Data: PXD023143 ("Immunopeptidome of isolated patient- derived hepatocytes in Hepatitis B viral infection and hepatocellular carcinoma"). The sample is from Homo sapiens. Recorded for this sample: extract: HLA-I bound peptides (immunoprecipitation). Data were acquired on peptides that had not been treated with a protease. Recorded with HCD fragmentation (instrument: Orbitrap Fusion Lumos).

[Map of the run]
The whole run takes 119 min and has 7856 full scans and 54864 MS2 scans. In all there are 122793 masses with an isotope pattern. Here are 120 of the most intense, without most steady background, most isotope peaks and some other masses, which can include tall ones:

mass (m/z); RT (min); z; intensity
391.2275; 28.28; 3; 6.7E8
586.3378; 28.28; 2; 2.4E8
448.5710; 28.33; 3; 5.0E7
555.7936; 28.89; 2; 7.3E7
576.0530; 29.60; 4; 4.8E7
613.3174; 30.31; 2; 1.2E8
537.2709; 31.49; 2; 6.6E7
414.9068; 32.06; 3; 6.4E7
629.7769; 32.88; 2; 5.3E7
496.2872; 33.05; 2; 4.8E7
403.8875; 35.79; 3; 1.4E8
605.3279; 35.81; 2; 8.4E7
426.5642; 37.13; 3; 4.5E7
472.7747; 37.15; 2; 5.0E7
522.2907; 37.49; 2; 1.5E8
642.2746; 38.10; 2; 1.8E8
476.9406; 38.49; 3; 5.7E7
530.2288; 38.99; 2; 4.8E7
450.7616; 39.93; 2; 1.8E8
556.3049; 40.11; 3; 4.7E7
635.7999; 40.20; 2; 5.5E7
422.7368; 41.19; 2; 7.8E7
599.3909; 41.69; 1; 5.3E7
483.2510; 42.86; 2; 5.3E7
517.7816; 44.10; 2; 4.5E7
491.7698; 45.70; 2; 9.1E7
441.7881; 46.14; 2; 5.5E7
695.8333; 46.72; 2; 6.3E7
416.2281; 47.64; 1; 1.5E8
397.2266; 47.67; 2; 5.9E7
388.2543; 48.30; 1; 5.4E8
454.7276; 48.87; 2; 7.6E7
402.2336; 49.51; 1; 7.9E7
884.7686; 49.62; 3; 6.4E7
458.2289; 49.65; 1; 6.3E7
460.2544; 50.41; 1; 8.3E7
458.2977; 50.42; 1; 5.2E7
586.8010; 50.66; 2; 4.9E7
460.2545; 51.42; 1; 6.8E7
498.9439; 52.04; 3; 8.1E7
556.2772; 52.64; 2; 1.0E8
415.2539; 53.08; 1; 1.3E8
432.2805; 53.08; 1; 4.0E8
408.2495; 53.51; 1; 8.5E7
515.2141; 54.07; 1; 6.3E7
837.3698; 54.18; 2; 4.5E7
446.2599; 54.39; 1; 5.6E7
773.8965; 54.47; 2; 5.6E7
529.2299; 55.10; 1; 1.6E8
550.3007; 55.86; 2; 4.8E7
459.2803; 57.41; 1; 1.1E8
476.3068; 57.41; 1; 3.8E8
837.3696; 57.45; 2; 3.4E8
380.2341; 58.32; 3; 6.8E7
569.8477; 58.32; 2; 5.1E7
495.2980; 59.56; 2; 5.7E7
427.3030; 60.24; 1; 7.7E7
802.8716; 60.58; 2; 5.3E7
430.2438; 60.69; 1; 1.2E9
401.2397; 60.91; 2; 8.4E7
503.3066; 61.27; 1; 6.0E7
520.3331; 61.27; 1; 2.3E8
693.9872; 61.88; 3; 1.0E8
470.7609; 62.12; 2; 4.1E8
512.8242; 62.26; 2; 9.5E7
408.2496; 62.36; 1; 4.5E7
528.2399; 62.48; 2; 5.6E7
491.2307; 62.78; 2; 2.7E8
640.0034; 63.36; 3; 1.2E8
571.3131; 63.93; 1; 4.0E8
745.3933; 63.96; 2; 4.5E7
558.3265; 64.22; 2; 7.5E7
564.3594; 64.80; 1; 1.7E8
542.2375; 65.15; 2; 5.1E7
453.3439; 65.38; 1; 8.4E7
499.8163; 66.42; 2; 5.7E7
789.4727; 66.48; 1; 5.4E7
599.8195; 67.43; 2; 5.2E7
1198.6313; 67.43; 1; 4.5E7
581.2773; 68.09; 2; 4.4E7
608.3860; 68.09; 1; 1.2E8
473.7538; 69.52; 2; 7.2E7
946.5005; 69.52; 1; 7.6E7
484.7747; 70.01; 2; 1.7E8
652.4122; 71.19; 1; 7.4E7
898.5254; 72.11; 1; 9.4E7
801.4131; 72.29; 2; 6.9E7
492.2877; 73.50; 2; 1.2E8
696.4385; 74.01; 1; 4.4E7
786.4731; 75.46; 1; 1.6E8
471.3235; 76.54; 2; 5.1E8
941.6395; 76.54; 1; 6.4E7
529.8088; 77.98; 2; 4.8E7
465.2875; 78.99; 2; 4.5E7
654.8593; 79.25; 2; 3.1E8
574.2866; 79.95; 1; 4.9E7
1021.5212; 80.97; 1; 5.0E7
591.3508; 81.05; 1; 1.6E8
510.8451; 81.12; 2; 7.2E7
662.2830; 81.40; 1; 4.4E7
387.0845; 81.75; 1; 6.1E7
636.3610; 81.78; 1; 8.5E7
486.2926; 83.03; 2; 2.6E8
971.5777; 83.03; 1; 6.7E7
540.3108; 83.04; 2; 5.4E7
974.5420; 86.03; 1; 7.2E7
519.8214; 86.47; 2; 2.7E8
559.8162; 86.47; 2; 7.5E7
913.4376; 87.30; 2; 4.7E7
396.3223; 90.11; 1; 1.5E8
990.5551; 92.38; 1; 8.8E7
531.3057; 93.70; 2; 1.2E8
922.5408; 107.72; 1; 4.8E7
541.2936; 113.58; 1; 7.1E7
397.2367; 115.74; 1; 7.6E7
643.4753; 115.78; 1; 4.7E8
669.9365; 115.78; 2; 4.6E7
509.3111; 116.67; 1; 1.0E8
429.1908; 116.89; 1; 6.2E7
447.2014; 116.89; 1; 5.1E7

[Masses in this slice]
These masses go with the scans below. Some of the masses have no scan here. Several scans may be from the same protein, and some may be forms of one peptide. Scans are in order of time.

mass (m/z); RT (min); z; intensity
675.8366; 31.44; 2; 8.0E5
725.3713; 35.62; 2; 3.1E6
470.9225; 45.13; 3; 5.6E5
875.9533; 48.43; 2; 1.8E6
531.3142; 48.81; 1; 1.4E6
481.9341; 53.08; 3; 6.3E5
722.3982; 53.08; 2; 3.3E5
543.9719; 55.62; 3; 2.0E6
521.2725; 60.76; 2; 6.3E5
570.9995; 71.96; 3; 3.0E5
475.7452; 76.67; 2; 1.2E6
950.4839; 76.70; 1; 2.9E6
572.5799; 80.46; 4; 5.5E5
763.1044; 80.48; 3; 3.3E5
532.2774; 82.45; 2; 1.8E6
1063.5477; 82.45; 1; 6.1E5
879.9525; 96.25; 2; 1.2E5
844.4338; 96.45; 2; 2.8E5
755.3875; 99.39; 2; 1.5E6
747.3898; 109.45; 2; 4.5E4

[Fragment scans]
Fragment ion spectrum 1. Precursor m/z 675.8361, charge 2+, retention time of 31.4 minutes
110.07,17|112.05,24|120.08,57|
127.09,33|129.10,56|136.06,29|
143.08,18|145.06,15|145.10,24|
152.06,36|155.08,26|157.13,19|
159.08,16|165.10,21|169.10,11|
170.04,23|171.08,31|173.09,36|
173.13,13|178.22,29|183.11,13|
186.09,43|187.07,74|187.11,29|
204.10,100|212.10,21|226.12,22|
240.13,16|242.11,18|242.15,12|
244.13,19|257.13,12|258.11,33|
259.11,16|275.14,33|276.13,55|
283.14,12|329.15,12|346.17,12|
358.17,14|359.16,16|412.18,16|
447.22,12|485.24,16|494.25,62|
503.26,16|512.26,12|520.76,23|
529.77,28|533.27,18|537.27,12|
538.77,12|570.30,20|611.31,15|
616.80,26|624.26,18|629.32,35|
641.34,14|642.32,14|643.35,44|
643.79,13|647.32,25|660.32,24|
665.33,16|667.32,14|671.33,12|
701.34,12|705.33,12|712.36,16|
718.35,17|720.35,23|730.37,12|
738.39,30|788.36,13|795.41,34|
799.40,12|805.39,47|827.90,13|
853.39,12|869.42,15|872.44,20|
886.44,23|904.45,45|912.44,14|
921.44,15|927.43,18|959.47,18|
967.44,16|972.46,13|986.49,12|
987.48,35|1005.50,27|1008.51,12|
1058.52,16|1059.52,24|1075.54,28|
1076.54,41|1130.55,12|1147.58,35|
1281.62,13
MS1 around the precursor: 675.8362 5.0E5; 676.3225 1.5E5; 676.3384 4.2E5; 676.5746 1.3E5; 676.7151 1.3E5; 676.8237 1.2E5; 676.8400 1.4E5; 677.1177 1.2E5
Fragment matches: [(204.10, "y2"), (187.07, "y2-NH3"), (494.25, "b9-H2O²⁺"), (120.08, "Imm-F"), (276.13, "b2"), (805.39, "b7"), (904.45, "b8"), (186.09, "y2-H2O"), (1076.54, "b10"), (173.09, "TA internal"), (629.32, "y7-H2O"), (987.48, "b9-H2O"), (1147.58, "b11"), (258.11, "y3-NH3"), (275.14, "y3"), (529.77, "b10-H2O²⁺"), (1075.54, "y11"), (1005.50, "b9"), (155.08, "TA-H2O internal"), (647.32, "b5"), (145.10, "TA-CO internal"), (886.44, "b8-H2O"), (226.12, "TAA-H2O internal"), (244.13, "TAA internal"), (143.08, "AA internal"), (533.27, "b4"), (1058.52, "b10-H2O"), (259.11, "b2-NH3"), (503.26, "b9²⁺"), (159.08, "GT internal"), (667.32, "precursor-NH3²⁺"), (358.17, "TAAN internal"), (788.36, "b7-NH3"), (447.22, "y5"), (1130.55, "b11-NH3"), (538.77, "b10²⁺"), (257.13, "y3-H2O"), (346.17, "y4"), (329.15, "y4-NH3")]
Possible sequences:
1. FQKENGTVTAANA	99%

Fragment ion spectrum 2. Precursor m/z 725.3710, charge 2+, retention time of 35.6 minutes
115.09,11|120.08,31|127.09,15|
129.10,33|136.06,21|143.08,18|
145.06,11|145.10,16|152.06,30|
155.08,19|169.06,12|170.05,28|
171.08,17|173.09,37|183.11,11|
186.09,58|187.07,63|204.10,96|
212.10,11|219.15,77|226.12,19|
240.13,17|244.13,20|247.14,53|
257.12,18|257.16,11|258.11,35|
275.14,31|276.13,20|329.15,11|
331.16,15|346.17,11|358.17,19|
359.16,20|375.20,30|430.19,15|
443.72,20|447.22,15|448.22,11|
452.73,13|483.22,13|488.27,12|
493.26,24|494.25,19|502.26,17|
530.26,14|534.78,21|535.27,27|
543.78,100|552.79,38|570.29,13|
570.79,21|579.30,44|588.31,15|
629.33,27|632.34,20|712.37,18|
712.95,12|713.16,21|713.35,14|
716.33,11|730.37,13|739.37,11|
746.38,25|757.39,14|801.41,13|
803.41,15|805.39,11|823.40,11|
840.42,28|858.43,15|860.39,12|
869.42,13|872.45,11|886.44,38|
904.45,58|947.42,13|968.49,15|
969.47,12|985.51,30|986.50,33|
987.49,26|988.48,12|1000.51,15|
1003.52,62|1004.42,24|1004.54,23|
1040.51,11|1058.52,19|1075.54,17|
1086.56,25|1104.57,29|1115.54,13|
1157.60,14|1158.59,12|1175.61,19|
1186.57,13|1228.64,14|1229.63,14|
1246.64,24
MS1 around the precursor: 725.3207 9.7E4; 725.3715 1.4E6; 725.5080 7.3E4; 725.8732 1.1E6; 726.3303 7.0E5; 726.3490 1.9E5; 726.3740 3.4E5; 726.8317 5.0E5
Compared with scan 1, the neutral mass is about 99.07 Da heavier. The peaks in common include that scan's y2, y3, y4, y5 and y11. Moved by the same mass: scan 1's b2 to 375.20 (b3 here), b4 to 632.34 (b5 here), b5 to 746.38 (b6 here), b7 to 904.45 (b8 here), b8 to 1003.52 (b9 here).
Fragment matches: [(543.78, "b10-H2O²⁺"), (204.10, "y2"), (219.15, "a2"), (187.07, "y2-NH3"), (1003.52, "b9"), (186.09, "y2-H2O"), (904.45, "b8"), (247.14, "b2"), (579.30, "b11-H2O²⁺"), (886.44, "b8-H2O"), (552.79, "b10²⁺"), (173.09, "TA internal"), (258.11, "y3-NH3"), (986.50, "b9-NH3"), (120.08, "Imm-F"), (275.14, "y3"), (985.51, "b9-H2O"), (375.20, "b3"), (1104.57, "b10"), (629.33, "y7-H2O"), (1086.56, "b10-H2O"), (746.38, "b6"), (493.26, "b9-H2O²⁺"), (1246.64, "b12"), (244.13, "TAA internal"), (632.34, "b5"), (443.72, "b8-H2O²⁺"), (276.13, "FQ internal"), (1058.52, "y11-NH3"), (358.17, "b3-NH3"), (226.12, "TAA-H2O internal"), (1175.61, "b11"), (155.08, "TA-H2O internal"), (143.08, "AA internal"), (257.12, "y3-H2O"), (1075.54, "y11"), (502.26, "b9²⁺"), (145.10, "TA-CO internal"), (447.22, "y5"), (430.19, "y5-NH3"), (588.31, "b11²⁺"), (803.41, "b7"), (1157.60, "b11-H2O"), (1228.64, "b12-H2O"), (452.73, "b8²⁺"), (1186.57, "y12-NH3"), (1158.59, "b11-NH3"), (329.15, "y4-NH3"), (346.17, "y4"), (115.09, "AA-CO internal"), (257.16, "QK internal")]
Possible sequences:
1. VFQKENGTVTAANA	99%

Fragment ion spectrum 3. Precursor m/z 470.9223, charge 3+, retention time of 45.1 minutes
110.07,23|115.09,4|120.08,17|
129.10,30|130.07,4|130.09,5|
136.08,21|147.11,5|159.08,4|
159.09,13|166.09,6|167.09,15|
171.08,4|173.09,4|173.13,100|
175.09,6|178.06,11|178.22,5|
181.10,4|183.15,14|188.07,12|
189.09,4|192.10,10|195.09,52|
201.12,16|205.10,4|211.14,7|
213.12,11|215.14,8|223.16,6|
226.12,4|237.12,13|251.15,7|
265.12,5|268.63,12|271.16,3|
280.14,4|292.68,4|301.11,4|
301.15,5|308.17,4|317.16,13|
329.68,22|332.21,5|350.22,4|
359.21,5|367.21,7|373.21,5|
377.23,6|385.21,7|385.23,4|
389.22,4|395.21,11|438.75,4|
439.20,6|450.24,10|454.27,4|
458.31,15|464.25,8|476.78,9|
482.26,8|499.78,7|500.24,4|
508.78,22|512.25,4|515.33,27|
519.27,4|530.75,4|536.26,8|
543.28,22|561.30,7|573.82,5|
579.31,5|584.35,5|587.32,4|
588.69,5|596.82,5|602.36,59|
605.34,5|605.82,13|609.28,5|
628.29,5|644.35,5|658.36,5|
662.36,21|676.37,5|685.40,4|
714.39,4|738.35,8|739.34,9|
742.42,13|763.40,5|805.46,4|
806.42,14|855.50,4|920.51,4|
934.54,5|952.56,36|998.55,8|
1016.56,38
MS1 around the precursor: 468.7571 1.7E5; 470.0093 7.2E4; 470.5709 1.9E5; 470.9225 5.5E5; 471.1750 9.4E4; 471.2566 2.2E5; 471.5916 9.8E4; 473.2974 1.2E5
Fragment matches: [(173.13, "a2"), (602.36, "y6"), (1016.56, "y10"), (952.56, "y10-CH4SO"), (515.33, "y5"), (110.07, "Imm-H"), (508.78, "y10²⁺"), (662.36, "b7"), (201.12, "b2"), (458.31, "y4"), (806.42, "y8"), (742.42, "y8-CH4SO"), (605.82, "y12²⁺"), (395.21, "b4"), (476.78, "y10-CH4SO²⁺"), (998.55, "y10-H2O"), (385.21, "y11³⁺"), (367.21, "a4"), (499.78, "y10-H2O²⁺"), (605.34, "b6"), (573.82, "y12-CH4SO²⁺"), (584.35, "y6-H2O"), (644.35, "b7-H2O"), (596.82, "y12-H2O²⁺"), (308.17, "LGH internal"), (685.40, "y7-CH4SO"), (292.68, "y6-H2O²⁺"), (855.50, "y9-CH4SO")]
Possible sequences:
1. SLGHPIGM[Oxidation]SGARIV	99%

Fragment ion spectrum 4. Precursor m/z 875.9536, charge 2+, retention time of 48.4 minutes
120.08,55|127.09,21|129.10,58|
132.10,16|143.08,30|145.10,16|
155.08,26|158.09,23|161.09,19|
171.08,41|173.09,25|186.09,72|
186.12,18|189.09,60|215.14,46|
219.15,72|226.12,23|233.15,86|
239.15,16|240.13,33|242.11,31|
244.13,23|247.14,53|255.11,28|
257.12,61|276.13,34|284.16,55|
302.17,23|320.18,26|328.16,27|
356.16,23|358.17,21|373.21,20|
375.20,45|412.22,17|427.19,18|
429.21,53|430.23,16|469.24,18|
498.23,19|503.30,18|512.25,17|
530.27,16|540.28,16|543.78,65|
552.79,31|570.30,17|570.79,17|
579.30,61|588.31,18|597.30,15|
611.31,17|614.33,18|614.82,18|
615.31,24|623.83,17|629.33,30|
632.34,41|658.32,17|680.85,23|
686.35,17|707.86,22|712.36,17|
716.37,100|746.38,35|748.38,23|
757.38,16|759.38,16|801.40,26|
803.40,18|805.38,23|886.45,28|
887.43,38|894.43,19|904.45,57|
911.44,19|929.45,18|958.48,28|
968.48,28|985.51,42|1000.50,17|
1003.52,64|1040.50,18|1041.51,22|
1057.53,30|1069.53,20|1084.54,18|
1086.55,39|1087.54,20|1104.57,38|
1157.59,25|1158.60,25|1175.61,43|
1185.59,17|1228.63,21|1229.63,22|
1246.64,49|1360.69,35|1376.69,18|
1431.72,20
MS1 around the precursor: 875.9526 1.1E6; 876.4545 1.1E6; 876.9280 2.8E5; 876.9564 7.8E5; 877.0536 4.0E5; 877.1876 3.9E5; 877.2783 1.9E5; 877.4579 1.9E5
Relative to scan 2, this peptide measures about 301.17 Da heavier. Recurring here: scan 2's b7, b8, b9, b10, b10²⁺, b11, b11²⁺ and b12. Moved by the same mass: scan 2's y5 to 748.38 (y8 here), y11 to 1376.69 (y14 here).
Fragment matches: [(716.37, "b14²⁺"), (233.15, "y2"), (186.09, "AN internal"), (219.15, "a2"), (543.78, "b10-H2O²⁺"), (1003.52, "b9"), (257.12, "AAN internal"), (579.30, "b11-H2O²⁺"), (189.09, "ST internal"), (904.45, "b8"), (120.08, "Imm-F"), (247.14, "b2"), (429.21, "KENG internal"), (1246.64, "b12"), (215.14, "y2-H2O"), (375.20, "b3"), (1175.61, "b11"), (985.51, "b9-H2O"), (632.34, "b5"), (171.08, "ST-H2O internal"), (1086.55, "b10-H2O"), (1104.57, "b10"), (887.43, "b8-NH3"), (1360.69, "b13"), (746.38, "b6"), (276.13, "FQ internal"), (552.79, "b10²⁺"), (143.08, "AA internal"), (629.33, "y7-H2O"), (886.45, "b8-H2O"), (328.16, "AANA internal"), (155.08, "TA-H2O internal"), (320.18, "y3"), (801.40, "b16-H2O²⁺"), (1158.60, "b11-H2O iso1"), (173.09, "TA internal"), (1157.59, "b11-H2O"), (615.31, "b5-NH3"), (748.38, "y8"), (158.09, "AN-CO internal"), (226.12, "TAA-H2O internal"), (680.85, "b13²⁺"), (244.13, "TAA internal"), (302.17, "y3-H2O"), (707.86, "b14-NH3²⁺"), (1229.63, "b12-H2O iso1"), (1228.63, "b12-H2O"), (358.17, "b3-NH3"), (1087.54, "b10-NH3"), (1431.72, "b14"), (373.21, "y4-H2O"), (161.09, "ST-CO internal"), (614.33, "b5-H2O"), (803.40, "b7"), (503.30, "b4"), (588.31, "b11²⁺"), (1376.69, "y14"), (614.82, "b12-H2O²⁺"), (623.83, "b12²⁺"), (132.10, "y1"), (145.10, "TA-CO internal")]
Possible sequences:
1. VFQKENGTVTAANASTL	99%

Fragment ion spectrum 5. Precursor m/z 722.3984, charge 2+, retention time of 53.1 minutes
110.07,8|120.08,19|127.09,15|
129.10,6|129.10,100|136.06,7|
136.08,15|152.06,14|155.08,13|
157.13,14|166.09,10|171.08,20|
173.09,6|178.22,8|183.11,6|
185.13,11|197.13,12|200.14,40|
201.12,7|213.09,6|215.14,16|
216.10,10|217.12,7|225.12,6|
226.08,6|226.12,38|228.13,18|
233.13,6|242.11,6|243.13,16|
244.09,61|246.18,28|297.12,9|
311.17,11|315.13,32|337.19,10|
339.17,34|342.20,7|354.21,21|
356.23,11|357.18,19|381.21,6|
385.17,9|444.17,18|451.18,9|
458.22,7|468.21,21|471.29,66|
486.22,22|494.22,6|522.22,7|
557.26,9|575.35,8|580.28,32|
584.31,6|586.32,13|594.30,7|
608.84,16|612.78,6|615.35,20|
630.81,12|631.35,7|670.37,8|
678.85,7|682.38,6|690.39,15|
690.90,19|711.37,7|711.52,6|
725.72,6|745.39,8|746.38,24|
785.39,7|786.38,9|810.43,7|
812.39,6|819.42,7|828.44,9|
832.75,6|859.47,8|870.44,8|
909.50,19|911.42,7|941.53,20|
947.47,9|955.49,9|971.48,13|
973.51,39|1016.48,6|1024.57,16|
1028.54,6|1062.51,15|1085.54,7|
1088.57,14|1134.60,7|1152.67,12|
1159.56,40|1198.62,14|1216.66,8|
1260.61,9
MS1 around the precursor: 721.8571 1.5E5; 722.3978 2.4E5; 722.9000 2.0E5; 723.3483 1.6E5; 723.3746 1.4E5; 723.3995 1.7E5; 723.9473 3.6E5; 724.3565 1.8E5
Fragment matches: [(471.29, "y4"), (200.14, "a2"), (973.51, "b8"), (246.18, "y2"), (354.21, "PQK internal"), (941.53, "y8"), (690.90, "precursor-CH4SO²⁺ iso1"), (909.50, "b8-CH4SO"), (228.13, "b2"), (1024.57, "y9-CH4SO"), (608.84, "y10²⁺"), (690.39, "precursor-CH4SO²⁺"), (1088.57, "y9"), (1198.62, "b10"), (586.32, "y5"), (1152.67, "y10-CH4SO"), (356.23, "b3"), (828.44, "y7"), (955.49, "b8-H2O"), (1216.66, "y10"), (745.39, "b6"), (682.38, "y6-NH3")]
Possible sequences:
1. NIKM[Oxidation]LEIDPQKV	99%

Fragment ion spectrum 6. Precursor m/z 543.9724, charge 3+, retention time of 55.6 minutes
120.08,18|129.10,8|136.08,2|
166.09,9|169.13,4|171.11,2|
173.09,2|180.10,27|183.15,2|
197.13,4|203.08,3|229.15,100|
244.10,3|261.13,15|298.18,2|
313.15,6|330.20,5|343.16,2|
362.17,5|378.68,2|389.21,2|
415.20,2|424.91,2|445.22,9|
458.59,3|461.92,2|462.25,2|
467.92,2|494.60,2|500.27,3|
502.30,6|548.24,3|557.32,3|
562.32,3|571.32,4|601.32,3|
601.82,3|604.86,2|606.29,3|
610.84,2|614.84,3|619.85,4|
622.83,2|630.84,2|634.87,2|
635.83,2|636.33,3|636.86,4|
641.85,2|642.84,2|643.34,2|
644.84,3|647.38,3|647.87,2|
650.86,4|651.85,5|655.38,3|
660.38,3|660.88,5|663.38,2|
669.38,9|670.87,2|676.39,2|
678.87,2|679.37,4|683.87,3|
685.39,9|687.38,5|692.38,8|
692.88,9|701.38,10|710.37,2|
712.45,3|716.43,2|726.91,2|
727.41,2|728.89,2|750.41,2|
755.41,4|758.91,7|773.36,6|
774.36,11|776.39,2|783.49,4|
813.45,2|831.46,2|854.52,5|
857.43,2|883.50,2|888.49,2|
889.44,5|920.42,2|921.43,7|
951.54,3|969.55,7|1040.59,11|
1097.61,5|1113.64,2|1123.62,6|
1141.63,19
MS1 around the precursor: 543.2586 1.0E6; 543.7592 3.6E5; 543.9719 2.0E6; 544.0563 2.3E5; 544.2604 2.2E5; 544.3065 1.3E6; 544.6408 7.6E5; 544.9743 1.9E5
Fragment matches: [(229.15, "y2"), (261.13, "b2"), (701.38, "b13²⁺"), (685.39, "y13²⁺"), (692.88, "b13-H2O²⁺ iso1"), (692.38, "b13-H2O²⁺"), (758.91, "y14²⁺"), (330.20, "y3"), (362.17, "b3"), (650.86, "b12²⁺"), (197.13, "b2-CH4SO"), (548.24, "b5"), (601.82, "b11²⁺ iso1"), (601.32, "b11²⁺"), (727.41, "y14-CH4SO²⁺ iso1"), (676.39, "y13-H2O²⁺"), (634.87, "y12²⁺"), (641.85, "b12-H2O²⁺"), (726.91, "y14-CH4SO²⁺"), (298.18, "b3-CH4SO"), (415.20, "b4-H2O")]
Possible sequences:
1. LM[Oxidation]TADAAKRLNVTPL	99%

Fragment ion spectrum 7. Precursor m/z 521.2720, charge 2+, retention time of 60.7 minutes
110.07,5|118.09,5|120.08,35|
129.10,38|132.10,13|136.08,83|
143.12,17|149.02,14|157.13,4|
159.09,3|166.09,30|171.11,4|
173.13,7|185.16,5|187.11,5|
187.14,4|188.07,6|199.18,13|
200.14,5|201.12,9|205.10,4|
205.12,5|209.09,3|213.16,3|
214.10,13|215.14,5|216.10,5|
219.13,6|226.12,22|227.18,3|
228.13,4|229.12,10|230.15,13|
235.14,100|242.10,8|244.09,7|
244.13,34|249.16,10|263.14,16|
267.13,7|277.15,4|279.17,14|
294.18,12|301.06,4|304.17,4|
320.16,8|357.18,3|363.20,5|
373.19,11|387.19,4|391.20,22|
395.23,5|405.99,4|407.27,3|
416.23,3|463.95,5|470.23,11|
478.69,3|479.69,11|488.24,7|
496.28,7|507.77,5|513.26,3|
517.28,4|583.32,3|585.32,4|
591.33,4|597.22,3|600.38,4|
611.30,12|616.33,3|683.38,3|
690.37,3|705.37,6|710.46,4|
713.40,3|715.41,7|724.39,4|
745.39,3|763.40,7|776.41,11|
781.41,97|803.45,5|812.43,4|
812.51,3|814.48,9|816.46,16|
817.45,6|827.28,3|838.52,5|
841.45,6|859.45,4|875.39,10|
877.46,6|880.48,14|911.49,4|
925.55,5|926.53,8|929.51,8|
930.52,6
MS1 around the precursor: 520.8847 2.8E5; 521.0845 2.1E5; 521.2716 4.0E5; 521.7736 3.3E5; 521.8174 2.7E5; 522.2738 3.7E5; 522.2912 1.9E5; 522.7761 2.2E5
Fragment matches: none
Possible sequences: unassigned

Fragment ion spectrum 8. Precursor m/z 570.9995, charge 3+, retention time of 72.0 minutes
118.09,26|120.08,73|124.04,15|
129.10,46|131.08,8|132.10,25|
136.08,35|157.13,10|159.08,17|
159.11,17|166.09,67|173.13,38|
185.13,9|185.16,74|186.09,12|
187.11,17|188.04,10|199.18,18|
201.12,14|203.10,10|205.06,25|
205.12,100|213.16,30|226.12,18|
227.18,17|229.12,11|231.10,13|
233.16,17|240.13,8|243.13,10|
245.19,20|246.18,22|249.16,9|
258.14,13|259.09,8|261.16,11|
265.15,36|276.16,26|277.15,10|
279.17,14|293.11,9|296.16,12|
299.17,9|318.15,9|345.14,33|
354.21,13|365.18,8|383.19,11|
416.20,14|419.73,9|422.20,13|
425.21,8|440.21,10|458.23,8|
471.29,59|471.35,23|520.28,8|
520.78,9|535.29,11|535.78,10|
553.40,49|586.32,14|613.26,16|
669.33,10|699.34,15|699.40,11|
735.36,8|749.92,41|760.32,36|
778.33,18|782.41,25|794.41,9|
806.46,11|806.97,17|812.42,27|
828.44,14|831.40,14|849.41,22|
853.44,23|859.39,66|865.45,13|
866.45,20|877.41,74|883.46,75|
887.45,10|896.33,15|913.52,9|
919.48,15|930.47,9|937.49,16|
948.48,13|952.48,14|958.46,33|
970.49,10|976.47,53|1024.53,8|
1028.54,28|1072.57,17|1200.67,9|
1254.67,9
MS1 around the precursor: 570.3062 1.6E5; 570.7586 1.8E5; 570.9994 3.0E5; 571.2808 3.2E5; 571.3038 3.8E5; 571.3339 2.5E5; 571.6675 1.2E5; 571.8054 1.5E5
Compared with scan 5, the neutral mass is about 267.19 Da heavier. Recurring here: that scan's y2, y4, y5 and y7.
Fragment matches: [(185.16, "a2"), (471.29, "y4"), (749.92, "y13²⁺"), (213.16, "b2"), (118.09, "y1"), (246.18, "y2"), (1072.57, "y9"), (806.97, "y14²⁺ iso1"), (828.44, "y7"), (586.32, "y5"), (806.46, "y14²⁺"), (699.40, "y6"), (1200.67, "y10")]
Possible sequences:
1. VLANIKMLEIDPQKV	99%

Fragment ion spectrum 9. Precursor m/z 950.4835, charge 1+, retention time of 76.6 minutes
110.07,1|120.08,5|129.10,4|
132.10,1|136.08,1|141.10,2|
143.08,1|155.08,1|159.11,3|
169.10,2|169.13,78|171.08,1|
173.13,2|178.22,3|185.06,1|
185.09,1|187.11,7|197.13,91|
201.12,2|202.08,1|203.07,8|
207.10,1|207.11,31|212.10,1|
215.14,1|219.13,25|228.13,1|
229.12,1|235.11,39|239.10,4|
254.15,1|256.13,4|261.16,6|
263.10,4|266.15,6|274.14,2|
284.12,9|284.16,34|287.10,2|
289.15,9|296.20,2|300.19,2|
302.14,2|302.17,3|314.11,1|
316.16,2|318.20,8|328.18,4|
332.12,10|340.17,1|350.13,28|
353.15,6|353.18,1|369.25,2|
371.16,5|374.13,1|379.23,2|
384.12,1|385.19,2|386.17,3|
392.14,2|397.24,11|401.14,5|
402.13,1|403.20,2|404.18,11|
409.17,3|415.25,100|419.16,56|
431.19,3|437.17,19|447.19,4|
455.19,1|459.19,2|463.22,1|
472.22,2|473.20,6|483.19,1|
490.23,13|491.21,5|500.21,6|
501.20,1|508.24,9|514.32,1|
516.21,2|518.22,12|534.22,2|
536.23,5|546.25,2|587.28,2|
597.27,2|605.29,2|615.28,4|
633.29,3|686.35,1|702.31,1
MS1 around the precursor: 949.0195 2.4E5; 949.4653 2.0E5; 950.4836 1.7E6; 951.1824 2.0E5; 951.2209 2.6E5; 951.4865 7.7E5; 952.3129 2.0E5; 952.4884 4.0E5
Fragment matches: [(415.25, "y4"), (197.13, "VP internal"), (169.13, "VP-CO internal"), (419.16, "b4-H2O"), (235.11, "b2"), (284.16, "SVP internal"), (207.11, "a2"), (350.13, "b3"), (219.13, "y2"), (437.17, "b4"), (518.22, "b5-H2O"), (397.24, "y4-H2O"), (508.24, "a5"), (284.12, "DSV-H2O internal"), (203.07, "DS internal"), (318.20, "y3"), (187.11, "SV internal"), (266.15, "SVP-H2O internal"), (536.23, "b5"), (120.08, "Imm-F"), (263.10, "FD internal"), (615.28, "b6-H2O"), (633.29, "b6"), (409.17, "a4"), (159.11, "SV-CO internal"), (169.10, "SV-H2O internal"), (302.14, "DSV internal"), (296.20, "VPV internal"), (300.19, "y3-H2O"), (605.29, "a6"), (201.12, "y2-H2O"), (514.32, "y5"), (132.10, "y1"), (185.06, "DS-H2O internal")]
Possible sequences:
1. SFDSVPVSL	99%

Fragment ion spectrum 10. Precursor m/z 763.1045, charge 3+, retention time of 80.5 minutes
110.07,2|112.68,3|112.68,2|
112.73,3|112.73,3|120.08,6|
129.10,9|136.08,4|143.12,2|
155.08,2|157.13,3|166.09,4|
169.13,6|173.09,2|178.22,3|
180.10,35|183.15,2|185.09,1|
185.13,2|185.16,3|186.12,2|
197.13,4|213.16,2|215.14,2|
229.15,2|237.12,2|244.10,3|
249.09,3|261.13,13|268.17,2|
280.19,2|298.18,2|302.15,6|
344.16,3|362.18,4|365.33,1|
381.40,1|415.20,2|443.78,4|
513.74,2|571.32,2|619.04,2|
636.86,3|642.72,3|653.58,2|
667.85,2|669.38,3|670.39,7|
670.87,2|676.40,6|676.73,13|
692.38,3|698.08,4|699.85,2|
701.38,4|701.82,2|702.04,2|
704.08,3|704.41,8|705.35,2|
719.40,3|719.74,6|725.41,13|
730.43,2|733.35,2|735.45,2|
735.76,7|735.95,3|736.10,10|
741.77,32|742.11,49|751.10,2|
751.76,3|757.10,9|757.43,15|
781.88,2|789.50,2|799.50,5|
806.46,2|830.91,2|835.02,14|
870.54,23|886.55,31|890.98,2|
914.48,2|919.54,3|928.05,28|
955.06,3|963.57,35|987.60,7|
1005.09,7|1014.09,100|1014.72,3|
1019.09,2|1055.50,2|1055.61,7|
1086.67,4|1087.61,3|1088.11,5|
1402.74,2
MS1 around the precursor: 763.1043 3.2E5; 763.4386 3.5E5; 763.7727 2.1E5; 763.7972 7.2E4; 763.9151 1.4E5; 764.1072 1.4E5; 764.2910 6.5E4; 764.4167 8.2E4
Against scan 6, the neutral mass is about 657.40 Da heavier. Recurring here: that scan's b2, b3 and b13²⁺. Moved by the same mass, divided by the ion's charge: scan 6's y2 to 886.55 (y8 here), y3 to 987.60 (y9 here), y12²⁺ to 963.57 (y18²⁺ here), y13²⁺ to 1014.09 (y19²⁺ here).
Fragment matches: [(1014.09, "y19²⁺"), (742.11, "precursor-CH4SO³⁺ iso1"), (963.57, "y18²⁺"), (741.77, "precursor-CH4SO³⁺"), (886.55, "y8"), (928.05, "y17²⁺"), (870.54, "y16²⁺"), (757.43, "precursor-NH3³⁺"), (835.02, "y15²⁺"), (261.13, "b2"), (725.41, "y20³⁺"), (757.10, "precursor-H2O³⁺"), (987.60, "y9"), (1005.09, "y19-H2O²⁺"), (120.08, "Imm-F"), (676.40, "y19³⁺"), (799.50, "y14²⁺"), (362.18, "b3"), (197.13, "b2-CH4SO"), (443.78, "y8²⁺"), (1086.67, "y10"), (166.09, "y1"), (701.38, "b13²⁺"), (344.16, "b3-H2O"), (185.16, "IV-CO internal"), (955.06, "y18-NH3²⁺"), (157.13, "LA-CO internal"), (735.95, "y13²⁺ iso1"), (919.54, "y17-NH3²⁺"), (249.09, "M[Oxidation]T internal"), (692.38, "b13-H2O²⁺"), (642.72, "y18³⁺"), (789.50, "y7"), (237.12, "y2"), (735.45, "y13²⁺"), (185.13, "LA internal"), (298.18, "b3-CH4SO"), (415.20, "b4-H2O"), (155.08, "TA-H2O internal"), (213.16, "IV internal"), (173.09, "TA internal")]
Possible sequences:
1. LM[Oxidation]TADAAKRLNVTPLARIVAF	99%

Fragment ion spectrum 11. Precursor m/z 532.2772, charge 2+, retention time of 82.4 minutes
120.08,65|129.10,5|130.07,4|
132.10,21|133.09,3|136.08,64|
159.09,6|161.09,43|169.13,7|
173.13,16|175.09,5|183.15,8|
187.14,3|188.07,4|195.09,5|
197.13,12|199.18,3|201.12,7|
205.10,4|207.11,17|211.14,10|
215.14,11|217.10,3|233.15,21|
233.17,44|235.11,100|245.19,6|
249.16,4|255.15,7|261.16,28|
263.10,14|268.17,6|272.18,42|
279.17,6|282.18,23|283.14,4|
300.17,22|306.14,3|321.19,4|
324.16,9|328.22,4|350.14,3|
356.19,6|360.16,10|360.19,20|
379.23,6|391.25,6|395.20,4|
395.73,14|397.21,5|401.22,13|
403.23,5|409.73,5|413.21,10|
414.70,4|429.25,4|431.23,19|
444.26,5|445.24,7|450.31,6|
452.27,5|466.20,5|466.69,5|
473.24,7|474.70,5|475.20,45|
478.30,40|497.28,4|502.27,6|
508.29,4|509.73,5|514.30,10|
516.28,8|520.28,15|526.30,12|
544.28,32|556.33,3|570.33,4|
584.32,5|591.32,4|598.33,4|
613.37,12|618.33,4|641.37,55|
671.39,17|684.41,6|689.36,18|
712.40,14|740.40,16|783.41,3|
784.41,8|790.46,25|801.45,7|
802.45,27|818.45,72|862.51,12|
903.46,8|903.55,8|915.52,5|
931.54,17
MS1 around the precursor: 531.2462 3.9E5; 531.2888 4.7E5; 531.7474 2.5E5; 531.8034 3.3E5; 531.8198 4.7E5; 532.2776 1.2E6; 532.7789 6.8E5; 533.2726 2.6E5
Fragment matches: [(235.11, "a2"), (120.08, "Imm-F"), (136.08, "Imm-Y"), (641.37, "PIAPVY internal"), (161.09, "y2"), (478.30, "PIAPV internal"), (544.28, "b5"), (282.18, "PIA internal"), (360.19, "PVY internal"), (431.23, "APVY internal"), (740.40, "b7"), (520.28, "y5"), (263.10, "b2"), (712.40, "a7"), (360.16, "b3"), (324.16, "y3"), (903.46, "b8"), (516.28, "a5"), (473.24, "b4"), (801.45, "y8"), (445.24, "a4"), (379.23, "PIAP internal"), (268.17, "APV internal"), (429.25, "FPIA internal"), (306.14, "y3-H2O")]
Possible sequences:
1. DFPIAPVYAA	99%

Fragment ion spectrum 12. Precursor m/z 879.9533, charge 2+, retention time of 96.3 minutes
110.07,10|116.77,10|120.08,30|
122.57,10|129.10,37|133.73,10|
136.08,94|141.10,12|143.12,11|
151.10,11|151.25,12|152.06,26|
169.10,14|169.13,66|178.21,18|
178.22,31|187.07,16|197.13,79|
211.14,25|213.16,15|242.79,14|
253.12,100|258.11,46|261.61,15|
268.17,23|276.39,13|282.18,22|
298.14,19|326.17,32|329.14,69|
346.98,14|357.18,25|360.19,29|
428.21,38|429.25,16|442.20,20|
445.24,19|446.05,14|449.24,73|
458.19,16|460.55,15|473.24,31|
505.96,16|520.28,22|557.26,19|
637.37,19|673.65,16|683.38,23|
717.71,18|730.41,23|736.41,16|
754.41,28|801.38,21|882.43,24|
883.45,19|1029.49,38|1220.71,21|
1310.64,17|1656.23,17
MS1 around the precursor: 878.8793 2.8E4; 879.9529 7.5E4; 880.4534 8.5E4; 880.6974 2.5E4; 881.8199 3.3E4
Fragment matches: [(253.12, "y2"), (136.08, "Imm-Y"), (449.24, "y4"), (329.14, "b4"), (258.11, "b3"), (1029.49, "b10"), (428.21, "b5"), (326.17, "VEP internal"), (473.24, "PIDF internal"), (120.08, "Imm-F"), (360.19, "PVY internal"), (357.18, "DAAV internal"), (882.43, "b9"), (268.17, "APV internal"), (683.38, "PIDFPI internal"), (730.41, "y7"), (520.28, "y5"), (282.18, "PIA internal"), (557.26, "b6"), (187.07, "b2"), (429.25, "FPIA internal")]
Possible sequences:
1. ADAAVEPIDFPIAPVYA	99%

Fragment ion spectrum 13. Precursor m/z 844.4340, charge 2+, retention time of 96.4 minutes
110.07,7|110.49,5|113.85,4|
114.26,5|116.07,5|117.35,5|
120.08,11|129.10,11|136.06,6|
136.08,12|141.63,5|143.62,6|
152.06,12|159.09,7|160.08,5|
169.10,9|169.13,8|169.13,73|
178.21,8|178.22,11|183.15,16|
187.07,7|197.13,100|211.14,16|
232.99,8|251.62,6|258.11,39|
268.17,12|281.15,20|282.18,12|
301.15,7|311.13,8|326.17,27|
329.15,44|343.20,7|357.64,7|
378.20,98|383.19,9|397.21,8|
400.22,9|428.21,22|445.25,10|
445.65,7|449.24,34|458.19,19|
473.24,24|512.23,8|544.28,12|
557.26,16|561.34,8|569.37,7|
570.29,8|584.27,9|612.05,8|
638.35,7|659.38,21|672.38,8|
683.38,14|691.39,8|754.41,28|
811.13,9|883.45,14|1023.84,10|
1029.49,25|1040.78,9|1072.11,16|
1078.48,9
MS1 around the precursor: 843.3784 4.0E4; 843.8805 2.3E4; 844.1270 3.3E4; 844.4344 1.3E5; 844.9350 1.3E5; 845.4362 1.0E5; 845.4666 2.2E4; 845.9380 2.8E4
Against scan 12, the neutral mass is about 71.04 Da lighter. Recurring here: scan 12's b2, b3, b4, b5, b6 and b10. Moved by the same mass: that scan's y4 to 378.20 (y3 here), y5 to 449.24 (y4 here), y7 to 659.38 (y6 here).
Fragment matches: [(378.20, "y3"), (329.15, "b4"), (258.11, "b3"), (449.24, "y4"), (326.17, "VEP internal"), (1029.49, "b10"), (473.24, "PIDF internal"), (428.21, "b5"), (659.38, "y6"), (281.15, "y2"), (557.26, "b6"), (683.38, "PIDFPI internal"), (268.17, "APV internal"), (282.18, "PIA internal"), (136.08, "Imm-Y"), (120.08, "Imm-F"), (400.22, "a5"), (570.29, "PIDFP internal"), (397.21, "AVEP internal"), (311.13, "b4-H2O"), (187.07, "b2"), (301.15, "a4")]
Possible sequences:
1. ADAAVEPIDFPIAPVY	99%

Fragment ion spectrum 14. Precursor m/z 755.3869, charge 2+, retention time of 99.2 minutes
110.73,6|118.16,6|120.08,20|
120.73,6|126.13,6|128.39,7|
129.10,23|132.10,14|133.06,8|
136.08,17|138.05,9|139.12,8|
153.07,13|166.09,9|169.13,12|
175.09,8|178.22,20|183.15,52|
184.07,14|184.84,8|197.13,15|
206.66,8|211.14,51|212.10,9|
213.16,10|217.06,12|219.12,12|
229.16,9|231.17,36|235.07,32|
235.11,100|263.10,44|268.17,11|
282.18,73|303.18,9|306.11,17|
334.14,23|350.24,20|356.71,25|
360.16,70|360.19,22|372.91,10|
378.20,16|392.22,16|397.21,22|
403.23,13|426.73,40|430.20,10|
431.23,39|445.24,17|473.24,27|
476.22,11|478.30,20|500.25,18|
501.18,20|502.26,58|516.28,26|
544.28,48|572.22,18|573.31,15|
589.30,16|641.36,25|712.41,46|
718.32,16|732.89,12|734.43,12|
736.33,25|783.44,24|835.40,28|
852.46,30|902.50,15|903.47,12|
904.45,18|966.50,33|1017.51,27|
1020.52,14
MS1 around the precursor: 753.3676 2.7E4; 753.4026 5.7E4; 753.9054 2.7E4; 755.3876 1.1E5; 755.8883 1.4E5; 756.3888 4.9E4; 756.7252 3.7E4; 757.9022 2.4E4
Against scan 11, this peptide measures about 446.22 Da heavier. Recurring here: that scan's b2, b3, b4, b5 and b8. Moved by the same mass: that scan's y5 to 966.50 (y9 here).
Fragment matches: [(235.11, "a2"), (282.18, "PIA internal"), (360.16, "b3"), (502.26, "PVYAA internal"), (544.28, "b5"), (263.10, "b2"), (431.23, "APVY internal"), (231.17, "y2"), (966.50, "y9"), (473.24, "b4"), (516.28, "a5"), (641.36, "PIAPVY internal"), (334.14, "SM[Oxidation]V internal"), (360.19, "y3-H2O"), (120.08, "Imm-F"), (478.30, "PIAPV internal"), (445.24, "a4"), (306.11, "ASM[Oxidation] internal"), (136.08, "Imm-Y"), (589.30, "y6-H2O"), (378.20, "y3"), (902.50, "y9-CH4SO"), (132.10, "y1"), (903.47, "b8"), (268.17, "APV internal"), (213.16, "y2-H2O")]
Possible sequences:
1. DFPIAPVYAASM[Oxidation]VL	99%

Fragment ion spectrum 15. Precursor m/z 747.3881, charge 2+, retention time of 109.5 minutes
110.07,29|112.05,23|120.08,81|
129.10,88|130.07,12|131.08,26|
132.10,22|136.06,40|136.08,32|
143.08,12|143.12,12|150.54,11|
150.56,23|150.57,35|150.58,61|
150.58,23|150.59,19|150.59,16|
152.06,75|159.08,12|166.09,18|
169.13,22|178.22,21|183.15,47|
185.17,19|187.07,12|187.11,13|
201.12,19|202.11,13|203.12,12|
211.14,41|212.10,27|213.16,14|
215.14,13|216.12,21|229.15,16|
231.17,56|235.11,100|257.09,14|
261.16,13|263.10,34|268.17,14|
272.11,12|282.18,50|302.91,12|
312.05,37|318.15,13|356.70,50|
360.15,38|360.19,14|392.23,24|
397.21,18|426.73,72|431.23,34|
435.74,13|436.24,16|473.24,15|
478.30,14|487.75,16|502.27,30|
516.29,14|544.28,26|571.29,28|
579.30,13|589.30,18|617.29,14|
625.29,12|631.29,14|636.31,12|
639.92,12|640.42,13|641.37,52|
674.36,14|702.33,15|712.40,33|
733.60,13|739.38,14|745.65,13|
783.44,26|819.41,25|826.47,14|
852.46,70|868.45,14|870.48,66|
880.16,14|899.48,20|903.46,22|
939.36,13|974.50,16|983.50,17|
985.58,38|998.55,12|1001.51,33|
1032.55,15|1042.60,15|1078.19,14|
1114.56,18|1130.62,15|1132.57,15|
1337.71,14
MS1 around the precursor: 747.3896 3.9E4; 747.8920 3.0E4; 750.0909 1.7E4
Relative to scan 14, this peptide measures about 16.00 Da lighter. The peaks in common include that scan's b2, b3, b4, b5, b8, y1 and y2.
Fragment matches: [(235.11, "a2"), (120.08, "Imm-F"), (231.17, "y2"), (641.37, "PIAPVY internal"), (282.18, "PIA internal"), (360.15, "b3"), (431.23, "y4-H2O"), (263.10, "b2"), (136.08, "Imm-Y"), (502.27, "y5-H2O"), (544.28, "b5"), (132.10, "y1"), (903.46, "b8"), (1114.56, "b11-H2O"), (589.30, "PVYAAS internal"), (974.50, "b9"), (1132.57, "b11"), (473.24, "b4"), (360.19, "PVY internal"), (268.17, "APV internal"), (478.30, "PIAPV internal"), (516.29, "a5"), (213.16, "y2-H2O"), (318.15, "SMV internal")]
Possible sequences:
1. DFPIAPVYAASMVL	99%

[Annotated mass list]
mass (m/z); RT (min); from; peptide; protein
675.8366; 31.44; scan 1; FQKENGTVTAANA; ACAT1
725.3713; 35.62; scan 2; VFQKENGTVTAANA; ACAT1
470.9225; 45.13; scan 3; SLGHPIGM[Oxidation]SGARIV; ACAT1
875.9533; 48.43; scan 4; VFQKENGTVTAANASTL; ACAT1
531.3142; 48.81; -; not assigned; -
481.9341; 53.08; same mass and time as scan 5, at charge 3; NIKM[Oxidation]LEIDPQKV; ACAT1
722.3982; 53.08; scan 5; NIKM[Oxidation]LEIDPQKV; ACAT1
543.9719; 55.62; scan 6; LM[Oxidation]TADAAKRLNVTPL; ACAT1
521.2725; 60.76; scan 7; not assigned; -
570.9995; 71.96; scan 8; VLANIKMLEIDPQKV; ACAT1
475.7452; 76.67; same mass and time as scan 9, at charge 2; SFDSVPVSL; RAPGEF2
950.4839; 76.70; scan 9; SFDSVPVSL; RAPGEF2
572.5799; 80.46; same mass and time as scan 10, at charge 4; LM[Oxidation]TADAAKRLNVTPLARIVAF; ACAT1
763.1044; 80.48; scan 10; LM[Oxidation]TADAAKRLNVTPLARIVAF; ACAT1
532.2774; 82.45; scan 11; DFPIAPVYAA; ACAT1
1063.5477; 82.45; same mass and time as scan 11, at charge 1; DFPIAPVYAA; ACAT1
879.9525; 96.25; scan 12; ADAAVEPIDFPIAPVYA; ACAT1
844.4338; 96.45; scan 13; ADAAVEPIDFPIAPVY; ACAT1
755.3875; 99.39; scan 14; DFPIAPVYAASM[Oxidation]VL; ACAT1
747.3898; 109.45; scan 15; DFPIAPVYAASMVL; ACAT1

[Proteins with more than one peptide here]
- Scans 1, 2, 3, 4, 5, 6, 8, 10, 11, 12, 13, 14 and 15: 12 peptides of Acetyl-CoA acetyltransferase, mitochondrial (ACAT1, P24752). These scans cover residues 270-286, 295-337, 360-374 and 382-395 of its 427 residues.